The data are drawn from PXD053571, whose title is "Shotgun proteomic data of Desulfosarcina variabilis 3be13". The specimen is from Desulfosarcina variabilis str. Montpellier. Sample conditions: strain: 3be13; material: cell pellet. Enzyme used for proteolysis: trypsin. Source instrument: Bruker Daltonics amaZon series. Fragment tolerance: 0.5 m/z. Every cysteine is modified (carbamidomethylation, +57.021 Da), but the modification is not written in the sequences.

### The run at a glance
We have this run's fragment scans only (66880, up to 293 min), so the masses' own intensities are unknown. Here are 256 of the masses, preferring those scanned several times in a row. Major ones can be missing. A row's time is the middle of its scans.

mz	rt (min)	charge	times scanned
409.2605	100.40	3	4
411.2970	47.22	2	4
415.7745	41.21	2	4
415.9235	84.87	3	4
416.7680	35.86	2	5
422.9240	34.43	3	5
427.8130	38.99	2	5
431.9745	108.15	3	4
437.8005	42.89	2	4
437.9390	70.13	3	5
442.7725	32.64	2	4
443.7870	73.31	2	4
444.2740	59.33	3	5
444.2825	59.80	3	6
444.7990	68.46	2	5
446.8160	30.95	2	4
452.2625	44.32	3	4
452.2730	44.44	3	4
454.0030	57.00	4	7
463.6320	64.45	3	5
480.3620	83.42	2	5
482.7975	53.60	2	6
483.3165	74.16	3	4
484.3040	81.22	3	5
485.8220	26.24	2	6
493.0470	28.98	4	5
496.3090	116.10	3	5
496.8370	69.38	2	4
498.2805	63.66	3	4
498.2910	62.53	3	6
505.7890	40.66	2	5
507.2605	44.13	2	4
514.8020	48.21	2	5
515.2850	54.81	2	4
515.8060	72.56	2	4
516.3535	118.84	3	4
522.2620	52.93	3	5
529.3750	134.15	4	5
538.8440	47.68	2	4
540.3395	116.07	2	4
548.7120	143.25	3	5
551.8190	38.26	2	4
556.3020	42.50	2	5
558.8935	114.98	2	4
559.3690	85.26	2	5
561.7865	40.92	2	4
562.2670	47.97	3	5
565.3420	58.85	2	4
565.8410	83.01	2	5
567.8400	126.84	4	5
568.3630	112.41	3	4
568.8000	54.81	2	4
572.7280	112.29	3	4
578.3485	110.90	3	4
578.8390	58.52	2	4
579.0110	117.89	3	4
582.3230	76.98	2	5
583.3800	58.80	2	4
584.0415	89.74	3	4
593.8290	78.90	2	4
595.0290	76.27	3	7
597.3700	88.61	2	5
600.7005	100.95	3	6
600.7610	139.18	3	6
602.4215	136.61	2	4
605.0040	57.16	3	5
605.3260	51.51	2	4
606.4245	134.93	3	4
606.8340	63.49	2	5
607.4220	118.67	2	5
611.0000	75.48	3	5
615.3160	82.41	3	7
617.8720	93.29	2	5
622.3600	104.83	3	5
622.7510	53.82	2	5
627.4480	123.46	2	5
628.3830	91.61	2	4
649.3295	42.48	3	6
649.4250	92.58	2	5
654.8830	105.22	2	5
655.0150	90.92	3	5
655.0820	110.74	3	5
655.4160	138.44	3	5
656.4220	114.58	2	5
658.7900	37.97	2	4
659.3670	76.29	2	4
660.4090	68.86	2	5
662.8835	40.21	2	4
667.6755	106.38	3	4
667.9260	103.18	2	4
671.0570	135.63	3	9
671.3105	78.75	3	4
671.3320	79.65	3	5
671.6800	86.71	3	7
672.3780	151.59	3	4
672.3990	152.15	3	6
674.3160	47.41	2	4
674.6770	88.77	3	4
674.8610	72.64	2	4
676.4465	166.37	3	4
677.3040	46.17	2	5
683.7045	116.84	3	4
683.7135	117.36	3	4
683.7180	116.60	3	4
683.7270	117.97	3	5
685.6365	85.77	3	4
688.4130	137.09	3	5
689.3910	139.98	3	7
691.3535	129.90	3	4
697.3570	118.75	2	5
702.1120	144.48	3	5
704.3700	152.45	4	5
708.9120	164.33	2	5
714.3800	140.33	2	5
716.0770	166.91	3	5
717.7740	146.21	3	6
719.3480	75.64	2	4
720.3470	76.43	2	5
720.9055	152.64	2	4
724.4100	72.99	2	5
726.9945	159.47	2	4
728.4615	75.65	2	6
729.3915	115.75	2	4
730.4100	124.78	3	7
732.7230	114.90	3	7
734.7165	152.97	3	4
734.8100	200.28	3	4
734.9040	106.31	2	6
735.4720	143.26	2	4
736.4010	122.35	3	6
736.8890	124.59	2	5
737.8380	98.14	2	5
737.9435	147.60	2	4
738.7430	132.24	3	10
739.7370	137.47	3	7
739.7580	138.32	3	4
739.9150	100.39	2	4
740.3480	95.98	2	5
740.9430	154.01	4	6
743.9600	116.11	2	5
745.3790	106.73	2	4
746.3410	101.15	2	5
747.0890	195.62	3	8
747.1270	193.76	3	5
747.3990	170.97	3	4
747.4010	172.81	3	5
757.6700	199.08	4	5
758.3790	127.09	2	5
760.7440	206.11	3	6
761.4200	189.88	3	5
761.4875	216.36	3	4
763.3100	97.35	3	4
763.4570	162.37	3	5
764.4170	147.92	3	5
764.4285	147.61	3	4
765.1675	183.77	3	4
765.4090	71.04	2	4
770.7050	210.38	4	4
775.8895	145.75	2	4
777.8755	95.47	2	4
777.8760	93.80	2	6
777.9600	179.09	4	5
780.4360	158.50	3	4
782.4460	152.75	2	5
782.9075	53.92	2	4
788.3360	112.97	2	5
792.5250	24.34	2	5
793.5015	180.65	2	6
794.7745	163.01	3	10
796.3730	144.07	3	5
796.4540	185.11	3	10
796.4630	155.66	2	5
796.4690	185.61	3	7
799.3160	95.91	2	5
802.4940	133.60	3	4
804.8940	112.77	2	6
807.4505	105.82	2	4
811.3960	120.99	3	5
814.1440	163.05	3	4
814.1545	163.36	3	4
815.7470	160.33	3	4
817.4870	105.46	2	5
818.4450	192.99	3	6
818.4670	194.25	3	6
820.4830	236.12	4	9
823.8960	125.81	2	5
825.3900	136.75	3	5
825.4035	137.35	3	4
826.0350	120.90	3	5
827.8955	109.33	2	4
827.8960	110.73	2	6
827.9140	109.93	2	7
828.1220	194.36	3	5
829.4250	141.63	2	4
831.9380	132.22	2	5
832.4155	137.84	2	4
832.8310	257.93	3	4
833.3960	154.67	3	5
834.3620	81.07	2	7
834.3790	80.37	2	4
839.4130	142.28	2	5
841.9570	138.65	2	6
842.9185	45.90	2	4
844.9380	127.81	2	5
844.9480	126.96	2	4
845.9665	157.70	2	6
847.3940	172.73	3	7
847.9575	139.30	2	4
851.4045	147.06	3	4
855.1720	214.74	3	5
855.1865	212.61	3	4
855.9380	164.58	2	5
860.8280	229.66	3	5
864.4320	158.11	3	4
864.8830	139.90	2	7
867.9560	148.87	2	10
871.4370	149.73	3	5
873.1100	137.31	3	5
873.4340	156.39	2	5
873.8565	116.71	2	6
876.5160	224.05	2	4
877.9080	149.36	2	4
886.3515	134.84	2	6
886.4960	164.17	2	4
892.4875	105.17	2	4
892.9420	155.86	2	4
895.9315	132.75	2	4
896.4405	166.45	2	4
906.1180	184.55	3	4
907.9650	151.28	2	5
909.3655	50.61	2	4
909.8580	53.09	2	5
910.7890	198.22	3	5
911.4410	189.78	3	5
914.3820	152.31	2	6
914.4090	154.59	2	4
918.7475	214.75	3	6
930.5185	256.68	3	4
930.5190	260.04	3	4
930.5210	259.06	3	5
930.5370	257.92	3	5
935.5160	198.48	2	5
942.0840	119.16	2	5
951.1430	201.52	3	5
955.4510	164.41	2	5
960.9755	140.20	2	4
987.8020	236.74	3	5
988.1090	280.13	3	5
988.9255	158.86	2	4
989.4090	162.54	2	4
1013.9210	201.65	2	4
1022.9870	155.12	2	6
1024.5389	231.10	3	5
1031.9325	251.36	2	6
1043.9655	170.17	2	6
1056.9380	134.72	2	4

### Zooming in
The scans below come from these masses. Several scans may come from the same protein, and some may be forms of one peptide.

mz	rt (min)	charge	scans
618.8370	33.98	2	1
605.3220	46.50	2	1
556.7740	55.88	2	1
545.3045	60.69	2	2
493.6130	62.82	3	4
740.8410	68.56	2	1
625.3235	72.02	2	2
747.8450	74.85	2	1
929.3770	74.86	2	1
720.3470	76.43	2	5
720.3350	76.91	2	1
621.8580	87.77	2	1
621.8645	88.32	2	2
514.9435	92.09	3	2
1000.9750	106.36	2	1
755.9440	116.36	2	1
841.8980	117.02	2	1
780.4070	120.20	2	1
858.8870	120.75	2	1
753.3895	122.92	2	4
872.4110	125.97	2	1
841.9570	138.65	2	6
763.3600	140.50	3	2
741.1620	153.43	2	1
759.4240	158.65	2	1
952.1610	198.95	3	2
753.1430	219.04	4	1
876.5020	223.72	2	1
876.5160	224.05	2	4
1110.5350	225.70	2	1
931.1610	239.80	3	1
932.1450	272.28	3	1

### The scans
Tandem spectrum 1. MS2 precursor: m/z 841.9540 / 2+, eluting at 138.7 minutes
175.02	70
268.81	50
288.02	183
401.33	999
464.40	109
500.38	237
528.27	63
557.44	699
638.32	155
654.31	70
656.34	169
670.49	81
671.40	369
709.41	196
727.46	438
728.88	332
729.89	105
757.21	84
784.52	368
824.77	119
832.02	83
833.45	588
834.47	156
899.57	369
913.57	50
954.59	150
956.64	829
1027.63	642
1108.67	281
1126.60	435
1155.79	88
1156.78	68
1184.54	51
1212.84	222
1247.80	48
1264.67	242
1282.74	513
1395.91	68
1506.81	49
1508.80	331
Match: LLDEGQAGDNIGVLLR
Est. probability: 99%
Other possibilities: none close
Assignments: 401.33: y3+, 956.64: y9+, 557.44: y5+, 1027.63: y10+, 1282.74: b13+, 727.46: b7+, 1126.60: b11+, 671.40: y13++, 899.57: y8+, 784.52: y7+, 728.88: y14++, 1508.80: b15+, 1108.67: b11-H2O+, 1264.67: b13-H2O+, 500.38: y4+, 1212.84: y12+, 709.41: b7-H2O+, 656.34: b6+, 638.32: b6-H2O+, 1155.79: y11+, 670.49: y6+, 175.02: y1+, 1156.78: y11+ 13C, 1395.91: b14+, 528.27: b5+

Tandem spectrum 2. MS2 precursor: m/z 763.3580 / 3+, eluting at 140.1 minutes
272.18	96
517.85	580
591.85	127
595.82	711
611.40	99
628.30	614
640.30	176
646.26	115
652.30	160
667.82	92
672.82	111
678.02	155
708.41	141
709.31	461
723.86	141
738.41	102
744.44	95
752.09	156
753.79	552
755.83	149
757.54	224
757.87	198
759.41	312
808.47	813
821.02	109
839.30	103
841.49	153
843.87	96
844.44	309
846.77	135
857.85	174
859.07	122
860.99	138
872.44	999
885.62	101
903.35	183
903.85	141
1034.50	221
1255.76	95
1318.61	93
Match: QSGGHGQYGDCWIVMEPLPR with an M+1 precursor
Est. probability: 60%
Other possibilities: something else 40%
Assignments: 872.44: b9+, 844.44: a9+, 903.35: b16++, 652.30: b7+, 841.49: y7+, 723.86: b13++, 708.41: y11++, 839.30: b15++, 611.40: y5+, 272.18: y2+

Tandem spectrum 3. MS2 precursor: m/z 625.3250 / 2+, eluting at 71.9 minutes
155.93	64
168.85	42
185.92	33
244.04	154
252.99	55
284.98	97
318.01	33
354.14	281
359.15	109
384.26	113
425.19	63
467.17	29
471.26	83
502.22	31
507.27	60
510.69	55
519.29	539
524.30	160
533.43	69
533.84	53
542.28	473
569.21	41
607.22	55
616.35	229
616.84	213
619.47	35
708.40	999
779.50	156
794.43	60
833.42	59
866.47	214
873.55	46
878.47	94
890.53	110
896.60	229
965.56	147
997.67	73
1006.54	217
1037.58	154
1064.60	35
Match: GQVVSAPGSITPH
Est. probability: 99%
Other possibilities: none close
Assignments: 708.40: y7+, 542.28: b6+, 354.14: y3+, 616.35: precursor-H2O++, 896.60: b10+, 866.47: y9+, 524.30: b6-H2O+, 779.50: y8+, 965.56: y10+, 384.26: b4+, 284.98: b3+, 878.47: b10-H2O+, 471.26: b5+, 997.67: b11+, 155.93: y1+, 252.99: y2+, 1064.60: y11+, 185.92: b2+, 467.17: y4+

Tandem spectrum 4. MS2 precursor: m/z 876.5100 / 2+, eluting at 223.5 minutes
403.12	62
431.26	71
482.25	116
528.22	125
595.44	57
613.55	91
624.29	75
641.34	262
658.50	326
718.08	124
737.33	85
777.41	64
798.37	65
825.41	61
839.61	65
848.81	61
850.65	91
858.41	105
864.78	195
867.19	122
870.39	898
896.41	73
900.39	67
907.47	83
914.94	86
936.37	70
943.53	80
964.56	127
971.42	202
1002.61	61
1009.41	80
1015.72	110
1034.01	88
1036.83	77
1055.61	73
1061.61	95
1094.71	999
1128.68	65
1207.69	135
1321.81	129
Match: FGLINLPFLINSFEK
Est. probability: 99%
Other possibilities: none close
Assignments: 1094.71: y9+, 658.50: b6+, 641.34: b6-NH3+, 1207.69: y10+, 1321.81: y11+, 718.08: y12++, 1015.72: b9+, 850.65: y7+, 737.33: y6+, 624.29: y5+, 431.26: b4+, 1128.68: b10+, 595.44: y10-H2O++

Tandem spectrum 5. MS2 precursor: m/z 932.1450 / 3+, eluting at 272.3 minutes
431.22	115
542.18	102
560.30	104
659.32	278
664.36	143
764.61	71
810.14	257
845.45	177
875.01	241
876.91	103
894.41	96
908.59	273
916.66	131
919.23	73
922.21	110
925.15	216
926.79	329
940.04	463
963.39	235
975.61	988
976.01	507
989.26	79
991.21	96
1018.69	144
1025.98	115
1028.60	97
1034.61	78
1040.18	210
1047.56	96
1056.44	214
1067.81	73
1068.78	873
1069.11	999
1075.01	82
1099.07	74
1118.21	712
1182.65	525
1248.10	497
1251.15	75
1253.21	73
Match: LGEMEVWAMEAYGAAHALQEFLTVK
Est. probability: 90%
Other possibilities: none close
Assignments: 975.61: y18++, 1068.78: y19++, 1118.21: y20++, 1182.65: y21++, 1248.10: y22++, 940.04: y17++, 659.32: b6+, 810.14: y15++, 845.45: b7+, 664.36: y12++, 431.22: b4+, 560.30: b5+, 542.18: b5-H2O+, 1047.56: b9+

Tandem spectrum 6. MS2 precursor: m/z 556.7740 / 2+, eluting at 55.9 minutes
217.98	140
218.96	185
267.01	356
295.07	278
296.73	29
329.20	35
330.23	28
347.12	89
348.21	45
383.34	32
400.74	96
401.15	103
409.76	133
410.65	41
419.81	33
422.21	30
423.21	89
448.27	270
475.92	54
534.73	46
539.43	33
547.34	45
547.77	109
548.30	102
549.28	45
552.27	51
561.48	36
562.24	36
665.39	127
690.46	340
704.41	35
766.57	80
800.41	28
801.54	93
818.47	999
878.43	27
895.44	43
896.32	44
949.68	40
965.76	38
Match: YMQEITEAK
Est. probability: 99%
Other possibilities: none close
Assignments: 818.47: y7+, 267.01: a2+, 690.46: y6+, 295.07: b2+, 448.27: y4+, 409.76: y7++, 665.39: b5+, 547.77: precursor-H2O++, 400.74: y7-H2O++, 801.54: y7-NH3+, 423.21: b3+, 347.12: y3+, 552.27: b4+, 895.44: b7+, 561.48: y5+, 329.20: y3-H2O+, 800.41: y7-H2O+, 878.43: b7-NH3+

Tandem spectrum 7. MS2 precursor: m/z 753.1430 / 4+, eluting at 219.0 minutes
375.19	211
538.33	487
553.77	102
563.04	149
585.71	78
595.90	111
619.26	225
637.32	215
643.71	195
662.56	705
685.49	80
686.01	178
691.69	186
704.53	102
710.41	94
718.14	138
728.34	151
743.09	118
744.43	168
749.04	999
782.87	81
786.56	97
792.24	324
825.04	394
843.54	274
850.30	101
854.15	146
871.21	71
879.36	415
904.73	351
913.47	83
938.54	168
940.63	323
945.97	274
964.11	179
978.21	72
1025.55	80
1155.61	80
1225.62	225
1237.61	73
Match: WLYHEIIKPGVLVHVAESGDEVYTVR
Est. probability: 99%
Other possibilities: none close
Assignments: 662.56: b17+++, 538.33: y4+, 879.36: b23+++, 825.04: b22+++, 792.24: b21+++, 945.97: b25+++, 843.54: b14++, 1225.62: y11+, 637.32: y5+, 375.19: y3+, 691.69: b18+++, 964.11: y18++, 938.54: y8+, 563.04: b14+++, 595.90: b15+++, 1025.55: y9+, 1237.61: b10+

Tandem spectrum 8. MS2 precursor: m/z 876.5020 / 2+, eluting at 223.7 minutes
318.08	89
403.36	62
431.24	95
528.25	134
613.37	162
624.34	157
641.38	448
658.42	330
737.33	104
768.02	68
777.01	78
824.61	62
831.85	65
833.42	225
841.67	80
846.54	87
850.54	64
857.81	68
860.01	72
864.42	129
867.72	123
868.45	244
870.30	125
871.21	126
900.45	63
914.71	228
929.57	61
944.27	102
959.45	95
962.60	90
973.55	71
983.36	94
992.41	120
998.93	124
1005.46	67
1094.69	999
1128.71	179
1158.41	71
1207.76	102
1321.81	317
Same precursor as scan 4 and at about the same time. Recurring here: scan 4's b6+, b10+, y5+, y6+, y7+, y9+, y10+ and y11+.
Match: FGLINLPFLINSFEK
Est. probability: 99%
Other possibilities: none close
Assignments: 1094.69: y9+, 641.38: b6-NH3+, 658.42: b6+, 1321.81: y11+, 833.42: y7-NH3+, 1128.71: b10+, 624.34: y5+, 528.25: b5-NH3+, 867.72: precursor-H2O++, 737.33: y6+, 1207.76: y10+, 431.24: b4+, 318.08: b3+, 850.54: y7+, 403.36: a4+

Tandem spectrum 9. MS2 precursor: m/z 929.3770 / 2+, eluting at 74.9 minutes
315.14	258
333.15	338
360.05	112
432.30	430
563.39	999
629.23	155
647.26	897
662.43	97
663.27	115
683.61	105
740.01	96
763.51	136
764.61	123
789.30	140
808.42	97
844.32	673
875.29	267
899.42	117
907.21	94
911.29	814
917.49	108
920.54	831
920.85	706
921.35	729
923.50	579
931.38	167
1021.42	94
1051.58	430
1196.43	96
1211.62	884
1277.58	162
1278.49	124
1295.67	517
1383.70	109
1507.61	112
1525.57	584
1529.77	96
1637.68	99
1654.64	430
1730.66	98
Match: LGCGSGDCGACTVMIDGK
Est. probability: 99%
Other possibilities: none close
Assignments: 563.39: y5+, 647.26: b7+, 1211.62: y11+, 920.54: precursor-H2O++, 844.32: y16++, 923.50: y8+, 1295.67: b13+, 432.30: y4+, 1051.58: y10+, 1654.64: b16+, 1277.58: b13-H2O+, 629.23: b7-H2O+, 789.30: b8-H2O+, 763.51: y7+, 1278.49: b13-H2O+ 13C, 1383.70: y13+, 917.49: b10-H2O+, 683.61: y13-H2O++, 1637.68: b16-NH3+, 662.43: y6+, 1196.43: b12+

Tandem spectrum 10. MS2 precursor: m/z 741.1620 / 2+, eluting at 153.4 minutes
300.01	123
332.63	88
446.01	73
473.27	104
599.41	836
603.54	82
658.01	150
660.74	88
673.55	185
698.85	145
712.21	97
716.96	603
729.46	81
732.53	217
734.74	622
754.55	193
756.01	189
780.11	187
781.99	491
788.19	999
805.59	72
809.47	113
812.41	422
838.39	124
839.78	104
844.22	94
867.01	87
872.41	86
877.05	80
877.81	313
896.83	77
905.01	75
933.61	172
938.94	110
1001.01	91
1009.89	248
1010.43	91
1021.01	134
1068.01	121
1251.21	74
Match: no confident match

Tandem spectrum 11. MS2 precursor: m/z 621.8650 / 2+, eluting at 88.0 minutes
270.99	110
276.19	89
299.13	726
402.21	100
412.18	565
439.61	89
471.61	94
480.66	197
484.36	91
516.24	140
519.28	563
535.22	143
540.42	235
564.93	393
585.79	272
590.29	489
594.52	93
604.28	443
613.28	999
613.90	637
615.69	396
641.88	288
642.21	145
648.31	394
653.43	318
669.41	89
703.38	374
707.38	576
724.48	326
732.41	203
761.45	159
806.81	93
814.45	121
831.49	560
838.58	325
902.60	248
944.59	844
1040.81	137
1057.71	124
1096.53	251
Match: KALVQIANEEK
Est. probability: 95%
Other possibilities: none close
Assignments: 412.18: b4+, 519.28: y4+, 831.49: y7+, 590.29: y5+, 703.38: y6+, 724.48: b7+, 838.58: b8+, 653.43: b6+, 1096.53: b10+, 540.42: b5+, 814.45: y7-NH3+, 484.36: b9++, 276.19: y2+

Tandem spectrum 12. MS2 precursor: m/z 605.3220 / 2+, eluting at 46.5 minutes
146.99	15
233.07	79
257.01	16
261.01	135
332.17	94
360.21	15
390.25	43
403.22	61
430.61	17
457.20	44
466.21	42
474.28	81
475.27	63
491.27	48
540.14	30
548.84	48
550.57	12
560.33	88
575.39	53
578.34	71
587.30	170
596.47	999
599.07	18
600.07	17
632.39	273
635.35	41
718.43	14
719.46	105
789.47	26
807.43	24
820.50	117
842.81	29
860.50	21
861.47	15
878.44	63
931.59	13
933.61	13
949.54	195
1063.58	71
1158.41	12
Match: IFETSGTAAGQK
Est. probability: 99%
Other possibilities: none close
Assignments: 596.47: precursor-H2O++, 632.39: y7+, 949.54: y10+, 261.01: b2+, 820.50: y9+, 719.46: y8+, 332.17: y3+, 560.33: b5-H2O+, 474.28: y5+, 233.07: a2+, 578.34: b5+, 1063.58: b11+, 878.44: b9+, 403.22: y4+, 575.39: y6+, 491.27: b4+, 548.84: y11++, 457.20: y5-NH3+, 390.25: b3+, 635.35: b6+, 789.47: b8-H2O+, 807.43: b8+, 860.50: b9-H2O+, 718.43: b7-H2O+

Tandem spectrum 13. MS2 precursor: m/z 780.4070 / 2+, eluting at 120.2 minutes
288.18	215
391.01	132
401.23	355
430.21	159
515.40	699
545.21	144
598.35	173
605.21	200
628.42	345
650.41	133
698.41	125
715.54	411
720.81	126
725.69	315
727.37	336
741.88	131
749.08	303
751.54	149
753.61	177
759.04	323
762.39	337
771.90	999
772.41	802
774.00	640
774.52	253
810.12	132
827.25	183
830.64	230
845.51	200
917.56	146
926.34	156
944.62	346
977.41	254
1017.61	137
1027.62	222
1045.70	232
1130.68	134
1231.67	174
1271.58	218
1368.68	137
Match: TNLTDADNSLNILR
Est. probability: 98%
Other possibilities: none close
Assignments: 515.40: y4+, 715.54: y6+, 401.23: y3+, 944.62: y8+, 628.42: y5+, 1045.70: b10+, 1027.62: b10-H2O+, 288.18: y2+, 845.51: b8+, 1231.67: y11+, 598.35: b6-H2O+, 430.21: b4+, 545.21: b5+, 1017.61: a10+, 1368.68: b13-NH3+, 1130.68: y10+, 698.41: y6-NH3+

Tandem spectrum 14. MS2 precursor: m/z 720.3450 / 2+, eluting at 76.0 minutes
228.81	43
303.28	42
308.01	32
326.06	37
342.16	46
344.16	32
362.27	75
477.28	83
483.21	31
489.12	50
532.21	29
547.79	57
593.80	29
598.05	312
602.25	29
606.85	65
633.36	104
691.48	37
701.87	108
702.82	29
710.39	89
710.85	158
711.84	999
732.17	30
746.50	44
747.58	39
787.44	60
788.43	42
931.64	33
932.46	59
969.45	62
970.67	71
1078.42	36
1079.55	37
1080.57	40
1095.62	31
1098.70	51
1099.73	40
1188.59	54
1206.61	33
Match: NNIEFMVDDKSK
Est. probability: 99%
Other possibilities: none close
Assignments: 710.85: precursor-H2O++, 477.28: y4+, 362.27: y3+, 969.45: y8+, 1188.59: b10-H2O+, 342.16: b3+, 1080.57: y9-H2O+, 691.48: y6+, 1078.42: b9+, 1206.61: b10+, 344.16: y3-H2O+

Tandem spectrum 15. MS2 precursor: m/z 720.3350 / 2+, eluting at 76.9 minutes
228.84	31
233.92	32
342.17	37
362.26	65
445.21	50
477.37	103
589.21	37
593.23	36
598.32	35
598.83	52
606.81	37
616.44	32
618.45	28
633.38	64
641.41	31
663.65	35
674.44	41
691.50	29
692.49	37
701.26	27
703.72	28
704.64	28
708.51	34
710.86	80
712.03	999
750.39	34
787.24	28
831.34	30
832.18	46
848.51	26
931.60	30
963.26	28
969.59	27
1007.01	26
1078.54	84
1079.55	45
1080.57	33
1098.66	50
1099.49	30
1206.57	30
The same precursor as scan 14. The peaks in common include that scan's b3+, b9+, b10+, y3+, y4+, y6+ and y8+.
Match: NNIEFMVDDKSK
Est. probability: 99%
Other possibilities: none close
Assignments: 477.37: y4+, 1078.54: b9+, 710.86: precursor-H2O++, 362.26: y3+, 1098.66: y9+, 1079.55: b9+ 13C, 674.44: y6-NH3+, 342.17: b3+, 1099.49: y9+ 13C, 1206.57: b10+, 831.34: b7-NH3+, 691.50: y6+, 618.45: b5+, 969.59: y8+, 848.51: b7+

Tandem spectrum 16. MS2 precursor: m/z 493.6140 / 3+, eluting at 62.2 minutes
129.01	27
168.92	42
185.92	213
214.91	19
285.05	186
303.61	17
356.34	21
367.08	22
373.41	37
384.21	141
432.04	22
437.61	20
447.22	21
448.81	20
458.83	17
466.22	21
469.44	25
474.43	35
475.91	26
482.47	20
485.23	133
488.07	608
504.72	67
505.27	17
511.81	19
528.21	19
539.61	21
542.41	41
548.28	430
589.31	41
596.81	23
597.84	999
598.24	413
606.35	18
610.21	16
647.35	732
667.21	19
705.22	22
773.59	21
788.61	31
Compared with scan 3, the neutral mass is about 229.18 Da heavier. The peaks in common include that scan's b2+, b3+, b4+ and b6+.
Match: GQVVSAPGSITPHTK
Est. probability: 99%
Other possibilities: none close
Assignments: 597.84: y12++, 647.35: y13++, 548.28: y11++ or b12++, 185.92: b2+, 285.05: b3+, 384.21: b4+, 504.72: y10++, 168.92: b2-NH3+, 542.41: b6+, 129.01: y1-H2O+, 469.44: y9++, 432.04: y13+++

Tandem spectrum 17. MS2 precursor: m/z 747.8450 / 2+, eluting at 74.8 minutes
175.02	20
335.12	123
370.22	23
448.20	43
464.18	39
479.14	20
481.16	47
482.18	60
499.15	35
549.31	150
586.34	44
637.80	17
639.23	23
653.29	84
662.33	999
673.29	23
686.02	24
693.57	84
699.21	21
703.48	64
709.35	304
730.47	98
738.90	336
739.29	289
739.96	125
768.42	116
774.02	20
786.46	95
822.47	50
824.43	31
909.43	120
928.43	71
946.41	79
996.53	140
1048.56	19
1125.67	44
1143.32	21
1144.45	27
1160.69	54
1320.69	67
Match: GNPTESSLCTLCR
Est. probability: 99%
Other possibilities: none close
Assignments: 662.33: y11++, 738.90: precursor-H2O++, 709.35: y5+, 549.31: y4+, 996.53: y8+, 335.12: y2+, 909.43: y7+, 768.42: b8-H2O+, 786.46: b8+, 653.29: y11-H2O++, 946.41: b9+, 928.43: b9-H2O+, 1320.69: b12+, 482.18: b5-NH3+, 1160.69: b11+, 822.47: y6+, 481.16: b5-H2O+, 586.34: b6+, 1125.67: y9+, 448.20: y3+, 370.22: b4+, 673.29: b7+

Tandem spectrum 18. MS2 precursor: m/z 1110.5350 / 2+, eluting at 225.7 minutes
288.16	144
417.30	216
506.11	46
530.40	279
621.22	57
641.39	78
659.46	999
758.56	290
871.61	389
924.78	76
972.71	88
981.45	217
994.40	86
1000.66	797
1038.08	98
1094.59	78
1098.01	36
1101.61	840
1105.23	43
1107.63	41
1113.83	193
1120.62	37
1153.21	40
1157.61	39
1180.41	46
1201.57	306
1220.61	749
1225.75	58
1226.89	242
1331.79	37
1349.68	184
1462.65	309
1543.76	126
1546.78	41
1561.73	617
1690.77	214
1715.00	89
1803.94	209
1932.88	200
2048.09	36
Match: CDMVDDEELIELVELELR
Est. probability: 99%
Other possibilities: none close
Assignments: 659.46: y5+, 1101.61: precursor-H2O++, 1000.66: y8+, 1220.61: b10+, 1561.73: b13+, 871.61: y7+, 1462.65: b12+, 758.56: y6+, 530.40: y4+, 1226.89: y10+, 417.30: y3+, 1690.77: b14+, 1803.94: b15+, 1932.88: b16+, 1113.83: y9+, 1349.68: b11+, 288.16: y2+, 1543.76: b13-H2O+, 1715.00: y14+, 994.40: b8+, 641.39: y5-H2O+, 621.22: b5+, 506.11: b4+, 1107.63: b9+

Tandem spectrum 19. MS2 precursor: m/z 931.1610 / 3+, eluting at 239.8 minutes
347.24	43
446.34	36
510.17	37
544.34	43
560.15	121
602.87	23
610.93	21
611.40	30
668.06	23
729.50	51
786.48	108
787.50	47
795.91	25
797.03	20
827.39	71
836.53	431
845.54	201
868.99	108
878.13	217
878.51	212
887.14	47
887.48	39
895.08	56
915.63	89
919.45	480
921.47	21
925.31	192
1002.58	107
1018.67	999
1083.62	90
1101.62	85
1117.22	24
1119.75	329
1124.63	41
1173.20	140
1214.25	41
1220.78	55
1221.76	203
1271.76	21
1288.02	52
Match: TDITLEELSVVADAITTPYQAIVEAK with an M+1 precursor
Est. probability: 90%
Other possibilities: none close
Assignments: 1018.67: y9+, 836.53: b16++, 1119.75: y10+, 878.13: b17-H2O++, 845.54: y16++, 925.31: precursor-H2O+++, 1173.20: b22++, 1002.58: b9+, 1083.62: b10-H2O+, 915.63: b8+, 1101.62: b10+, 895.08: y17++, 1220.78: y11+, 1288.02: y24++, 729.50: b14++, 887.14: b17++, 544.34: b5+, 347.24: y3+, 446.34: y4+, 795.91: y15++, 1271.76: b12+, 921.47: y8+, 610.93: y11++

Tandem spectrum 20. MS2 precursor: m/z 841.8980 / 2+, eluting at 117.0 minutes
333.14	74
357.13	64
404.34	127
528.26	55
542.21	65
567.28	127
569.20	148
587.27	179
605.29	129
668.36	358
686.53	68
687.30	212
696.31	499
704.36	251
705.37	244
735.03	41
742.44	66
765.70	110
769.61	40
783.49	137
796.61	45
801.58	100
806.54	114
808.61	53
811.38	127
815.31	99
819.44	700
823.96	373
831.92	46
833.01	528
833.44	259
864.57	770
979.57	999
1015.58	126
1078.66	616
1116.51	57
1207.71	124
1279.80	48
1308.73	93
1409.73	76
Match: WSTTEVDPVTYATGR
Est. probability: 99%
Other possibilities: none close
Assignments: 979.57: y9+, 864.57: y8+, 819.44: b7+, 1078.66: y10+, 833.01: precursor-H2O++, 668.36: y6+, 704.36: b6+, 587.27: b5-H2O+, 605.29: b5+, 567.28: y5+, 404.34: y4+, 1015.58: b9+, 1207.71: y11+, 1308.73: y12+, 1409.73: y13+, 333.14: y3+, 686.53: b6-H2O+, 357.13: b3-H2O+, 1116.51: b10+, 1279.80: b11+

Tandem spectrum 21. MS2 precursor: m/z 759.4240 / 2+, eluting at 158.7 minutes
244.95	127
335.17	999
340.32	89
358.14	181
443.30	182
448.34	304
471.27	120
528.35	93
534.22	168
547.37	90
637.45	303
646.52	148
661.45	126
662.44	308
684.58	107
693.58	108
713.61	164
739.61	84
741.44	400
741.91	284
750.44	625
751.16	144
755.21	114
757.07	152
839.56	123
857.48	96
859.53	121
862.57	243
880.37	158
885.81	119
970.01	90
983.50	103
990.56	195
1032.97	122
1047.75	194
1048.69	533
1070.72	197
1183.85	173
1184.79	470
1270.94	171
Match: MLLIGESLNVISTK
Est. probability: 99%
Other possibilities: none close
Assignments: 335.17: y3+, 750.44: precursor-H2O++, 448.34: y4+, 637.45: y12++, 1070.72: b10+, 990.56: y9+, 1047.75: y10+, 443.30: a4+, 358.14: b3+, 1183.85: b11+, 1270.94: b12+, 244.95: b2+, 661.45: y6+, 839.56: b8-H2O+, 471.27: b4+, 857.48: b8+, 528.35: b5+, 547.37: y5+, 340.32: b3-H2O+

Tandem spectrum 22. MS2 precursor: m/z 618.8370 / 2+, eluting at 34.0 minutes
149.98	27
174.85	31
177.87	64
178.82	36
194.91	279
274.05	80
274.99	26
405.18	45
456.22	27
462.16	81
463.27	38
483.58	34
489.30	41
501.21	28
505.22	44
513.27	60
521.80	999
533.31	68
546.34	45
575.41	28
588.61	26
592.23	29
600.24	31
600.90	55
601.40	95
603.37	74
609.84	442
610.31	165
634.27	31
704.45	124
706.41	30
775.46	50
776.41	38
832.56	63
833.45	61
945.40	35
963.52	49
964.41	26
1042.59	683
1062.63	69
Match: GHPIGATGGSQVR
Est. probability: 99%
Other possibilities: none close
Assignments: 521.80: y11++, 1042.59: y11+, 609.84: precursor-H2O++, 704.45: y7+, 462.16: b5+, 274.05: b3-H2O+ or y2+, 603.37: y6+, 1062.63: b12+, 533.31: b6+, 832.56: y9+, 775.46: y8+, 963.52: b11+, 405.18: b4+, 546.34: y5+, 489.30: y4+, 634.27: b7+, 964.41: b11+ 13C

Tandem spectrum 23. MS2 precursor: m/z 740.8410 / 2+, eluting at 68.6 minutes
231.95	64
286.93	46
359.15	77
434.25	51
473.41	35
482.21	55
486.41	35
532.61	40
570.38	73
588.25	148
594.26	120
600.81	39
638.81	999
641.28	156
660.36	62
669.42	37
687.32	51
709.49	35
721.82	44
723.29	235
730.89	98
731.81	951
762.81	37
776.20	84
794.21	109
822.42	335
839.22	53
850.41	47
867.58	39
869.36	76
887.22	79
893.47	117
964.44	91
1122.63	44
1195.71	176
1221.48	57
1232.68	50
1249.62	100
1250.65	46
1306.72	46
Match: ASAEGTAAVECMAGR
Est. probability: 99%
Other possibilities: none close
Assignments: 731.81: precursor-H2O++, 822.42: y7+, 723.29: y6+, 641.28: b8-H2O+, 588.25: b7+, 594.26: y5+, 893.47: y8+, 1249.62: b13+, 964.44: y9+, 359.15: b4+, 869.36: b10-H2O+, 570.38: b7-H2O+, 1221.48: a13+, 434.25: y4+, 1306.72: b14+, 1250.65: b13+ 13C, 1122.63: y11+

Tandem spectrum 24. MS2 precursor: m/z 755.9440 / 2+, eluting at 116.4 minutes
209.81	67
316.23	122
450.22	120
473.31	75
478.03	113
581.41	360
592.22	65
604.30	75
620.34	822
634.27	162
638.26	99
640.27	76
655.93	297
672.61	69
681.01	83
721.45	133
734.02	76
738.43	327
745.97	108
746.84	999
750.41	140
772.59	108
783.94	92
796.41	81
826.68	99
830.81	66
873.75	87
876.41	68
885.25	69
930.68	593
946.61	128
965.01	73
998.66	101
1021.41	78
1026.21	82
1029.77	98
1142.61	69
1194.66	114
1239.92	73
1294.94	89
Match: AEAPLVGTGIEGVVAK
Est. probability: 99%
Other possibilities: none close
Assignments: 746.84: precursor-H2O++, 620.34: y13++ or b7-H2O+, 930.68: y10+, 581.41: b6+, 655.93: y14++, 721.45: b8-H2O+, 1194.66: b13+, 772.59: y8+, 638.26: b7+, 1029.77: y11+, 873.75: y9+, 796.41: b9+, 473.31: y5+, 1239.92: y13+, 1142.61: y12+

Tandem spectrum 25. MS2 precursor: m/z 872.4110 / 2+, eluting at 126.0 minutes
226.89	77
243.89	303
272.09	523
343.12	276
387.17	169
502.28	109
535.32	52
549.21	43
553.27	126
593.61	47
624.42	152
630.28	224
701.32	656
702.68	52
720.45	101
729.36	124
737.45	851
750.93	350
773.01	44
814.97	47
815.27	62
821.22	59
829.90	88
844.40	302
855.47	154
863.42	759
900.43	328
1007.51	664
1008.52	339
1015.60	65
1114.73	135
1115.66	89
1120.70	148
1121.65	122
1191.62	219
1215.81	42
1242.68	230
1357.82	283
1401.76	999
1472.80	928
Match: DQVPIAIYDVQDDPR
Est. probability: 99%
Other possibilities: none close
Assignments: 1401.76: y12+, 1472.80: b13+, 737.45: b7+, 863.42: precursor-H2O++, 1007.51: y8+, 701.32: y12++, 272.09: y2+, 750.93: y13++, 1008.52: y8+ 13C, 900.43: b8+, 243.89: b2+, 844.40: y7+, 1357.82: b12+, 343.12: b3+, 1242.68: b11+, 630.28: y5+, 1191.62: y10+, 387.17: y3+, 624.42: b6+, 1120.70: y9+, 1114.73: b10+, 553.27: b5+, 729.36: y6+, 1121.65: y9+ 13C, 502.28: y4+, 720.45: b7-NH3+, 1115.66: b10+ 13C, 226.89: b2-NH3+, 1015.60: b9+, 815.27: y14++, 535.32: b5-H2O+

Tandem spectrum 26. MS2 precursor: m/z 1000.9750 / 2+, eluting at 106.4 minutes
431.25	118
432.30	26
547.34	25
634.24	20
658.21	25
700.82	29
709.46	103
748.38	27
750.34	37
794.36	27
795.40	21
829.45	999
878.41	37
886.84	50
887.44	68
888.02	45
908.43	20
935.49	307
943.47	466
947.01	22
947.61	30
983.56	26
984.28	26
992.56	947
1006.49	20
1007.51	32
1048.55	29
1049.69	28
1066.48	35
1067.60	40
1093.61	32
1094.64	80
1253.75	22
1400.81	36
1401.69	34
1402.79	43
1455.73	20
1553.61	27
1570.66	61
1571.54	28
Match: DIDASVFCSAPEYDKQR
Est. probability: 99%
Other possibilities: none close
Assignments: 829.45: y14++, 943.47: y16++, 935.49: y7+, 431.25: y3+, 709.46: y5+, 1570.66: b14+, 886.84: y15++, 750.34: y12++, 1066.48: b10+, 1093.61: y9+, 700.82: y11++, 1048.55: b10-H2O+, 1571.54: b14+ 13C, 1553.61: b14-NH3+, 748.38: b7+, 432.30: y3+ 13C, 547.34: y9++, 1006.49: y8+, 1455.73: b13+, 908.43: b8+

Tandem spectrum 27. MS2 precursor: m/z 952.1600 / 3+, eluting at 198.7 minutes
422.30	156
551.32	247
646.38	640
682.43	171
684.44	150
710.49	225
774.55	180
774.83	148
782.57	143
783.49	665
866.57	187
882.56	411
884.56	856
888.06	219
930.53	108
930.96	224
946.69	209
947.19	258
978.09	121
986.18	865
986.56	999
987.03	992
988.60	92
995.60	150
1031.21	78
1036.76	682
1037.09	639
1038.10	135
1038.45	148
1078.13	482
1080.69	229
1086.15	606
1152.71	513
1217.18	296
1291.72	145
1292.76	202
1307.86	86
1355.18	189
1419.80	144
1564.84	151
Match: IWVDGIVTPVNIQQPQAISLMEFQK
Est. probability: 99%
Other possibilities: none close
Assignments: 987.03: b18++, 986.18: y17++, 884.56: b8+, 1036.76: y18++, 783.49: b7+, 646.38: y11++, 1086.15: y19++, 1152.71: b21++, 1078.13: b20-H2O++, 882.56: y7+, 1217.18: b22++, 551.32: y4+, 1080.69: b10+, 710.49: y12++, 930.96: b17++, 888.06: y15++, 1355.18: b24++, 866.57: b8-H2O+, 774.55: y13++, 682.43: y5+, 422.30: y3+, 684.44: b6+, 995.60: y8+, 1291.72: y11+, 1419.80: y12+, 782.57: b14++, 1307.86: b12+

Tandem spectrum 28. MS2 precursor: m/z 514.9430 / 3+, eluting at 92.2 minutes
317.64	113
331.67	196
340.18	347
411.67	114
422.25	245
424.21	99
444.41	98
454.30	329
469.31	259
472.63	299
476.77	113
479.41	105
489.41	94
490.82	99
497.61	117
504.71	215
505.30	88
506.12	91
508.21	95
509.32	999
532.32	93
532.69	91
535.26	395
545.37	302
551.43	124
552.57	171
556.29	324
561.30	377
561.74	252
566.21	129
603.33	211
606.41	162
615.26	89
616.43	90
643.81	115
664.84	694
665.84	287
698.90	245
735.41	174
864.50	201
Match: DPKPIQEEALFQK
Est. probability: 99%
Other possibilities: none close
Assignments: 509.32: precursor-H2O+++, 535.26: y4+, 561.30: b10++, 340.18: b6++, 469.31: b8++, 698.90: b12++, 422.25: y3+, 504.71: b9++, 864.50: y7+, 735.41: y6+, 606.41: y5+, 551.43: b5+

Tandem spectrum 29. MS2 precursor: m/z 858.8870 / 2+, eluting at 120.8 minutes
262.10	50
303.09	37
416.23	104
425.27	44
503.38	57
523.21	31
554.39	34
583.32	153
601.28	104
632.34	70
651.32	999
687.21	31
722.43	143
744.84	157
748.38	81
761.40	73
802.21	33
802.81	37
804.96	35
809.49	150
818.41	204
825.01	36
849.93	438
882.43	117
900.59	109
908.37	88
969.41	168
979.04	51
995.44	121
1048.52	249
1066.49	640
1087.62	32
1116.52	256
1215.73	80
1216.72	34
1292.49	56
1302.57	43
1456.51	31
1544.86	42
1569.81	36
Compared with scan 26, this peptide measures about 284.18 Da lighter. Recurring here: that scan's b7+, b8+ and b10+. Shifted by that mass, divided by the ion's charge: scan 26's y5+ to 425.27 (y3+ here), y7+ to 651.32 (y5+ here), y8+ to 722.43 (y6+ here), y9+ to 809.49 (y7+ here), y14++ to 687.21 (y12++ here).
Match: DIDASVFCSAPEYDK
Est. probability: 99%
Other possibilities: none close
Assignments: 651.32: y5+, 1066.49: b10+, 849.93: precursor-H2O++, 1116.52: y9+, 1048.52: b10-H2O+, 969.41: y8+, 744.84: y13++, 583.32: b6-H2O+, 809.49: y7+, 722.43: y6+, 995.44: b9+, 601.28: b6+, 908.37: b8+, 748.38: b7+, 1215.73: y10+, 1292.49: b12+, 262.10: y2+, 425.27: y3+, 1302.57: y11+, 554.39: y4+, 1216.72: y10+ 13C, 687.21: y12++

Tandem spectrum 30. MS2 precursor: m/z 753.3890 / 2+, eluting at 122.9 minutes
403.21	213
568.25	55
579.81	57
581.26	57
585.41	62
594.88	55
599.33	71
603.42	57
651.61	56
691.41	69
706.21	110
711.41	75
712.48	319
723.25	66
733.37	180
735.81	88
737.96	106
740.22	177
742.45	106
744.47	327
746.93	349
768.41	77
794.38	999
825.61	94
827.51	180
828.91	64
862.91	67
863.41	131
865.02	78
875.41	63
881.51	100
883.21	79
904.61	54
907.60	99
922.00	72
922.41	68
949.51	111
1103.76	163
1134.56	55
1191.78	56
Match: RMDYIDINLGPAK
Est. probability: 99%
Other possibilities: none close
Assignments: 794.38: b6+, 744.47: precursor-H2O++, 712.48: y7+, 403.21: b3+, 827.51: y8+, 1103.76: y10+, 907.60: b7+, 599.33: y6+, 1134.56: b9+

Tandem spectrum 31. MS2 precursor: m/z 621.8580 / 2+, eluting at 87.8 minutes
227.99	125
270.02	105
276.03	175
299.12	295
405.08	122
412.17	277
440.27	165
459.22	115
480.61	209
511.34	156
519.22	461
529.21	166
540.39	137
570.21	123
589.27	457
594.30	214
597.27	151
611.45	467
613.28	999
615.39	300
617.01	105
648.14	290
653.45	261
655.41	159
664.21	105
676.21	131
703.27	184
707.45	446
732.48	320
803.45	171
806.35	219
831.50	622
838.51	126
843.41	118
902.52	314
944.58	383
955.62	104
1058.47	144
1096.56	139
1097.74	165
The same precursor as scan 11 and at about the same time. Shared peaks include scan 11's b5+, b6+, b8+, b10+, y2+, y4+, y6+ and y7+.
Match: KALVQIANEEK
Est. probability: 95%
Other possibilities: none close
Assignments: 613.28: precursor-H2O++, 831.50: y7+, 519.22: y4+, 707.45: b7-NH3+, 412.17: b4+, 653.45: b6+, 703.27: y6+, 276.03: y2+, 1096.56: b10+, 540.39: b5+, 838.51: b8+, 405.08: y3+

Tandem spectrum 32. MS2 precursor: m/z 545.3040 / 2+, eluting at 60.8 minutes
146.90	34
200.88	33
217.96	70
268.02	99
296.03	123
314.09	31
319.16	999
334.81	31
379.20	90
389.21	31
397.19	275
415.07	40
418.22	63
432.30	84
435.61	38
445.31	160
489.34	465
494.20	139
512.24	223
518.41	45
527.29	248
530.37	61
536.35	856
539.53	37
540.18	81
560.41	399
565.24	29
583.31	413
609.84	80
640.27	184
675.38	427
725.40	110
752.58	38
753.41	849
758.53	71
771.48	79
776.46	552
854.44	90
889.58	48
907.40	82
Match: EAITDAGITAK
Est. probability: 99%
Other possibilities: none close
Assignments: 319.16: y3+, 536.35: precursor-H2O++, 753.41: b8-H2O+, 776.46: y8+, 489.34: y5+, 675.38: y7+, 583.31: b6-H2O+, 560.41: y6+, 397.19: b4-H2O+, 512.24: b5-H2O+, 640.27: b7-H2O+, 445.31: y9++, 854.44: b9-H2O+, 432.30: y4+, 771.48: b8+, 758.53: y8-H2O+, 530.37: b5+, 889.58: y9+, 314.09: b3+

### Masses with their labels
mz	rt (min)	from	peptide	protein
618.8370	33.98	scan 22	GHPIGATGGSQVR	propanoyl-CoA C-acyltransferase (A0A5K8A1T2)
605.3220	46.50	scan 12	IFETSGTAAGQK	Dehydrogenase (A0A5K8A110)
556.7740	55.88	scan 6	YMQEITEAK	GAF domain-containing protein (A0A5K7ZXH0)
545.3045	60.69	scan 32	EAITDAGITAK	propanoyl-CoA C-acyltransferase (A0A5K8A1T2)
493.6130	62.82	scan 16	GQVVSAPGSITPHTK	Elongation factor Tu (A0A5K7ZFM5)
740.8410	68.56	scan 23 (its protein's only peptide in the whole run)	ASAEGTAAVECMAGR	lpdA-1 (rests on one peptide)
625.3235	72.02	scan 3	GQVVSAPGSITPH	Elongation factor Tu (A0A5K7ZFM5)
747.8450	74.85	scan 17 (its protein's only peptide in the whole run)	GNPTESSLCTLCR	Glutamate synthase (A0A5K7ZL23) (rests on one peptide)
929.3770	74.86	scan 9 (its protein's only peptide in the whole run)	LGCGSGDCGACTVMIDGK	Carbon monoxide dehydrogenase (A0A5K7ZIN8) (rests on one peptide)
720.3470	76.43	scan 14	NNIEFMVDDKSK	dsrB
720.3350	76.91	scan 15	NNIEFMVDDKSK	dsrB
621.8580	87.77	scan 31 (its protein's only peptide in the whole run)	KALVQIANEEK	Sulfurtransferase (A0A5K7ZWF3) (rests on one peptide)
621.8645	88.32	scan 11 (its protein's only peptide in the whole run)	KALVQIANEEK	Sulfurtransferase (A0A5K7ZWF3) (rests on one peptide)
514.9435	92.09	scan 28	DPKPIQEEALFQK	5-methyltetrahydrofolate corrinoid/iron sulfur protein methyltransferase (A0A5K7ZYQ6)
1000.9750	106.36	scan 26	DIDASVFCSAPEYDKQR	propanoyl-CoA C-acyltransferase (A0A5K8A1T2)
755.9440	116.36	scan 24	AEAPLVGTGIEGVVAK	rpoB
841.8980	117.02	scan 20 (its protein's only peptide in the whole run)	WSTTEVDPVTYATGR	4Fe-4S ferredoxin (A0A5K7ZLD0) (rests on one peptide)
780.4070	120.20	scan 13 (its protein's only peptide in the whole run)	TNLTDADNSLNILR	a variant or close relative of Phosphoribosylaminoimidazolecarboxamide formyltransferase (A0A5K7ZRY3) (rests on one peptide)
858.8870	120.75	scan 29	DIDASVFCSAPEYDK	propanoyl-CoA C-acyltransferase (A0A5K8A1T2)
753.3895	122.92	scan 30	RMDYIDINLGPAK	5-methyltetrahydrofolate corrinoid/iron sulfur protein methyltransferase (A0A5K7ZYQ6)
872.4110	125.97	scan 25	DQVPIAIYDVQDDPR	GAF domain-containing protein (A0A5K7ZXH0)
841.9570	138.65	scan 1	LLDEGQAGDNIGVLLR	Elongation factor Tu (A0A5K7ZFM5)
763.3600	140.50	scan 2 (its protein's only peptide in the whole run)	QSGGHGQYGDCWIVMEPLPR with an M+1 precursor (uncertain)	fusA-1, if the peptide is right (rests on one peptide)
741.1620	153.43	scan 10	not assigned	-
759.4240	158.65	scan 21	MLLIGESLNVISTK	5-methyltetrahydrofolate corrinoid/iron sulfur protein methyltransferase (A0A5K7ZYQ6)
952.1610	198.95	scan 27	IWVDGIVTPVNIQQPQAISLMEFQK	5-methyltetrahydrofolate corrinoid/iron sulfur protein methyltransferase (A0A5K7ZYQ6)
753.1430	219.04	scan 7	WLYHEIIKPGVLVHVAESGDEVYTVR	dsrB
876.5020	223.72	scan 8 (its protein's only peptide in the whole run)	FGLINLPFLINSFEK	C4-dicarboxylate ABC transporter substrate-binding protein (A0A5K7ZZ63) (rests on one peptide)
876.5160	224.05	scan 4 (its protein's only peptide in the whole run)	FGLINLPFLINSFEK	C4-dicarboxylate ABC transporter substrate-binding protein (A0A5K7ZZ63) (rests on one peptide)
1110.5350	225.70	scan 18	CDMVDDEELIELVELELR	Elongation factor Tu (A0A5K7ZFM5)
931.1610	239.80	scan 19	TDITLEELSVVADAITTPYQAIVEAK with an M+1 precursor	a variant or close relative of Dehydrogenase (A0A5K8A110)
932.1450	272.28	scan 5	LGEMEVWAMEAYGAAHALQEFLTVK	rpoB

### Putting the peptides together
- Scans 1, 3, 16 and 18: 4 peptides of Elongation factor Tu (tuf_2, A0A5K7ZFM5, Desulfosarcina widdelii). These scans cover residues 138-155, 268-283 and 293-307 of its 397 residues.
- Scans 5 and 24: 2 peptides of DNA-directed RNA polymerase subunit beta (rpoB, A0A5K7ZZE2, Desulfosarcina ovata). These scans cover residues 703-718 and 1289-1313 of its 1361 residues.
- Scans 6 and 25: 2 peptides of GAF domain-containing protein (DSCO28_54940, A0A5K7ZXH0, Desulfosarcina ovata). These scans cover residues 76-99 of its 189 residues.
- Scans 7, 14 and 15: 2 peptides of Dissimilatory sulfite reductase beta subunit (dsrB, Q93QV1, Desulfosarcina variabilis). These scans cover residues 41-66 and 99-110 of its 265 residues.
- Scans 12 and 19: 2 peptides of Dehydrogenase (DSCO28_67890, A0A5K8A110, Desulfosarcina ovata) or of its close relatives.
- Scans 21, 27, 28 and 30: 4 peptides of 5-methyltetrahydrofolate corrinoid/iron sulfur protein methyltransferase (DSCO28_59710, A0A5K7ZYQ6, Desulfosarcina ovata). These scans cover residues 1-14, 23-35, 38-50 and 163-187 of its 298 residues.
- Scans 22, 26, 29 and 32: 4 peptides of propanoyl-CoA C-acyltransferase (DSCO28_67860, A0A5K8A1T2, Desulfosarcina ovata). These scans cover residues 32-59 and 336-348 of its 389 residues.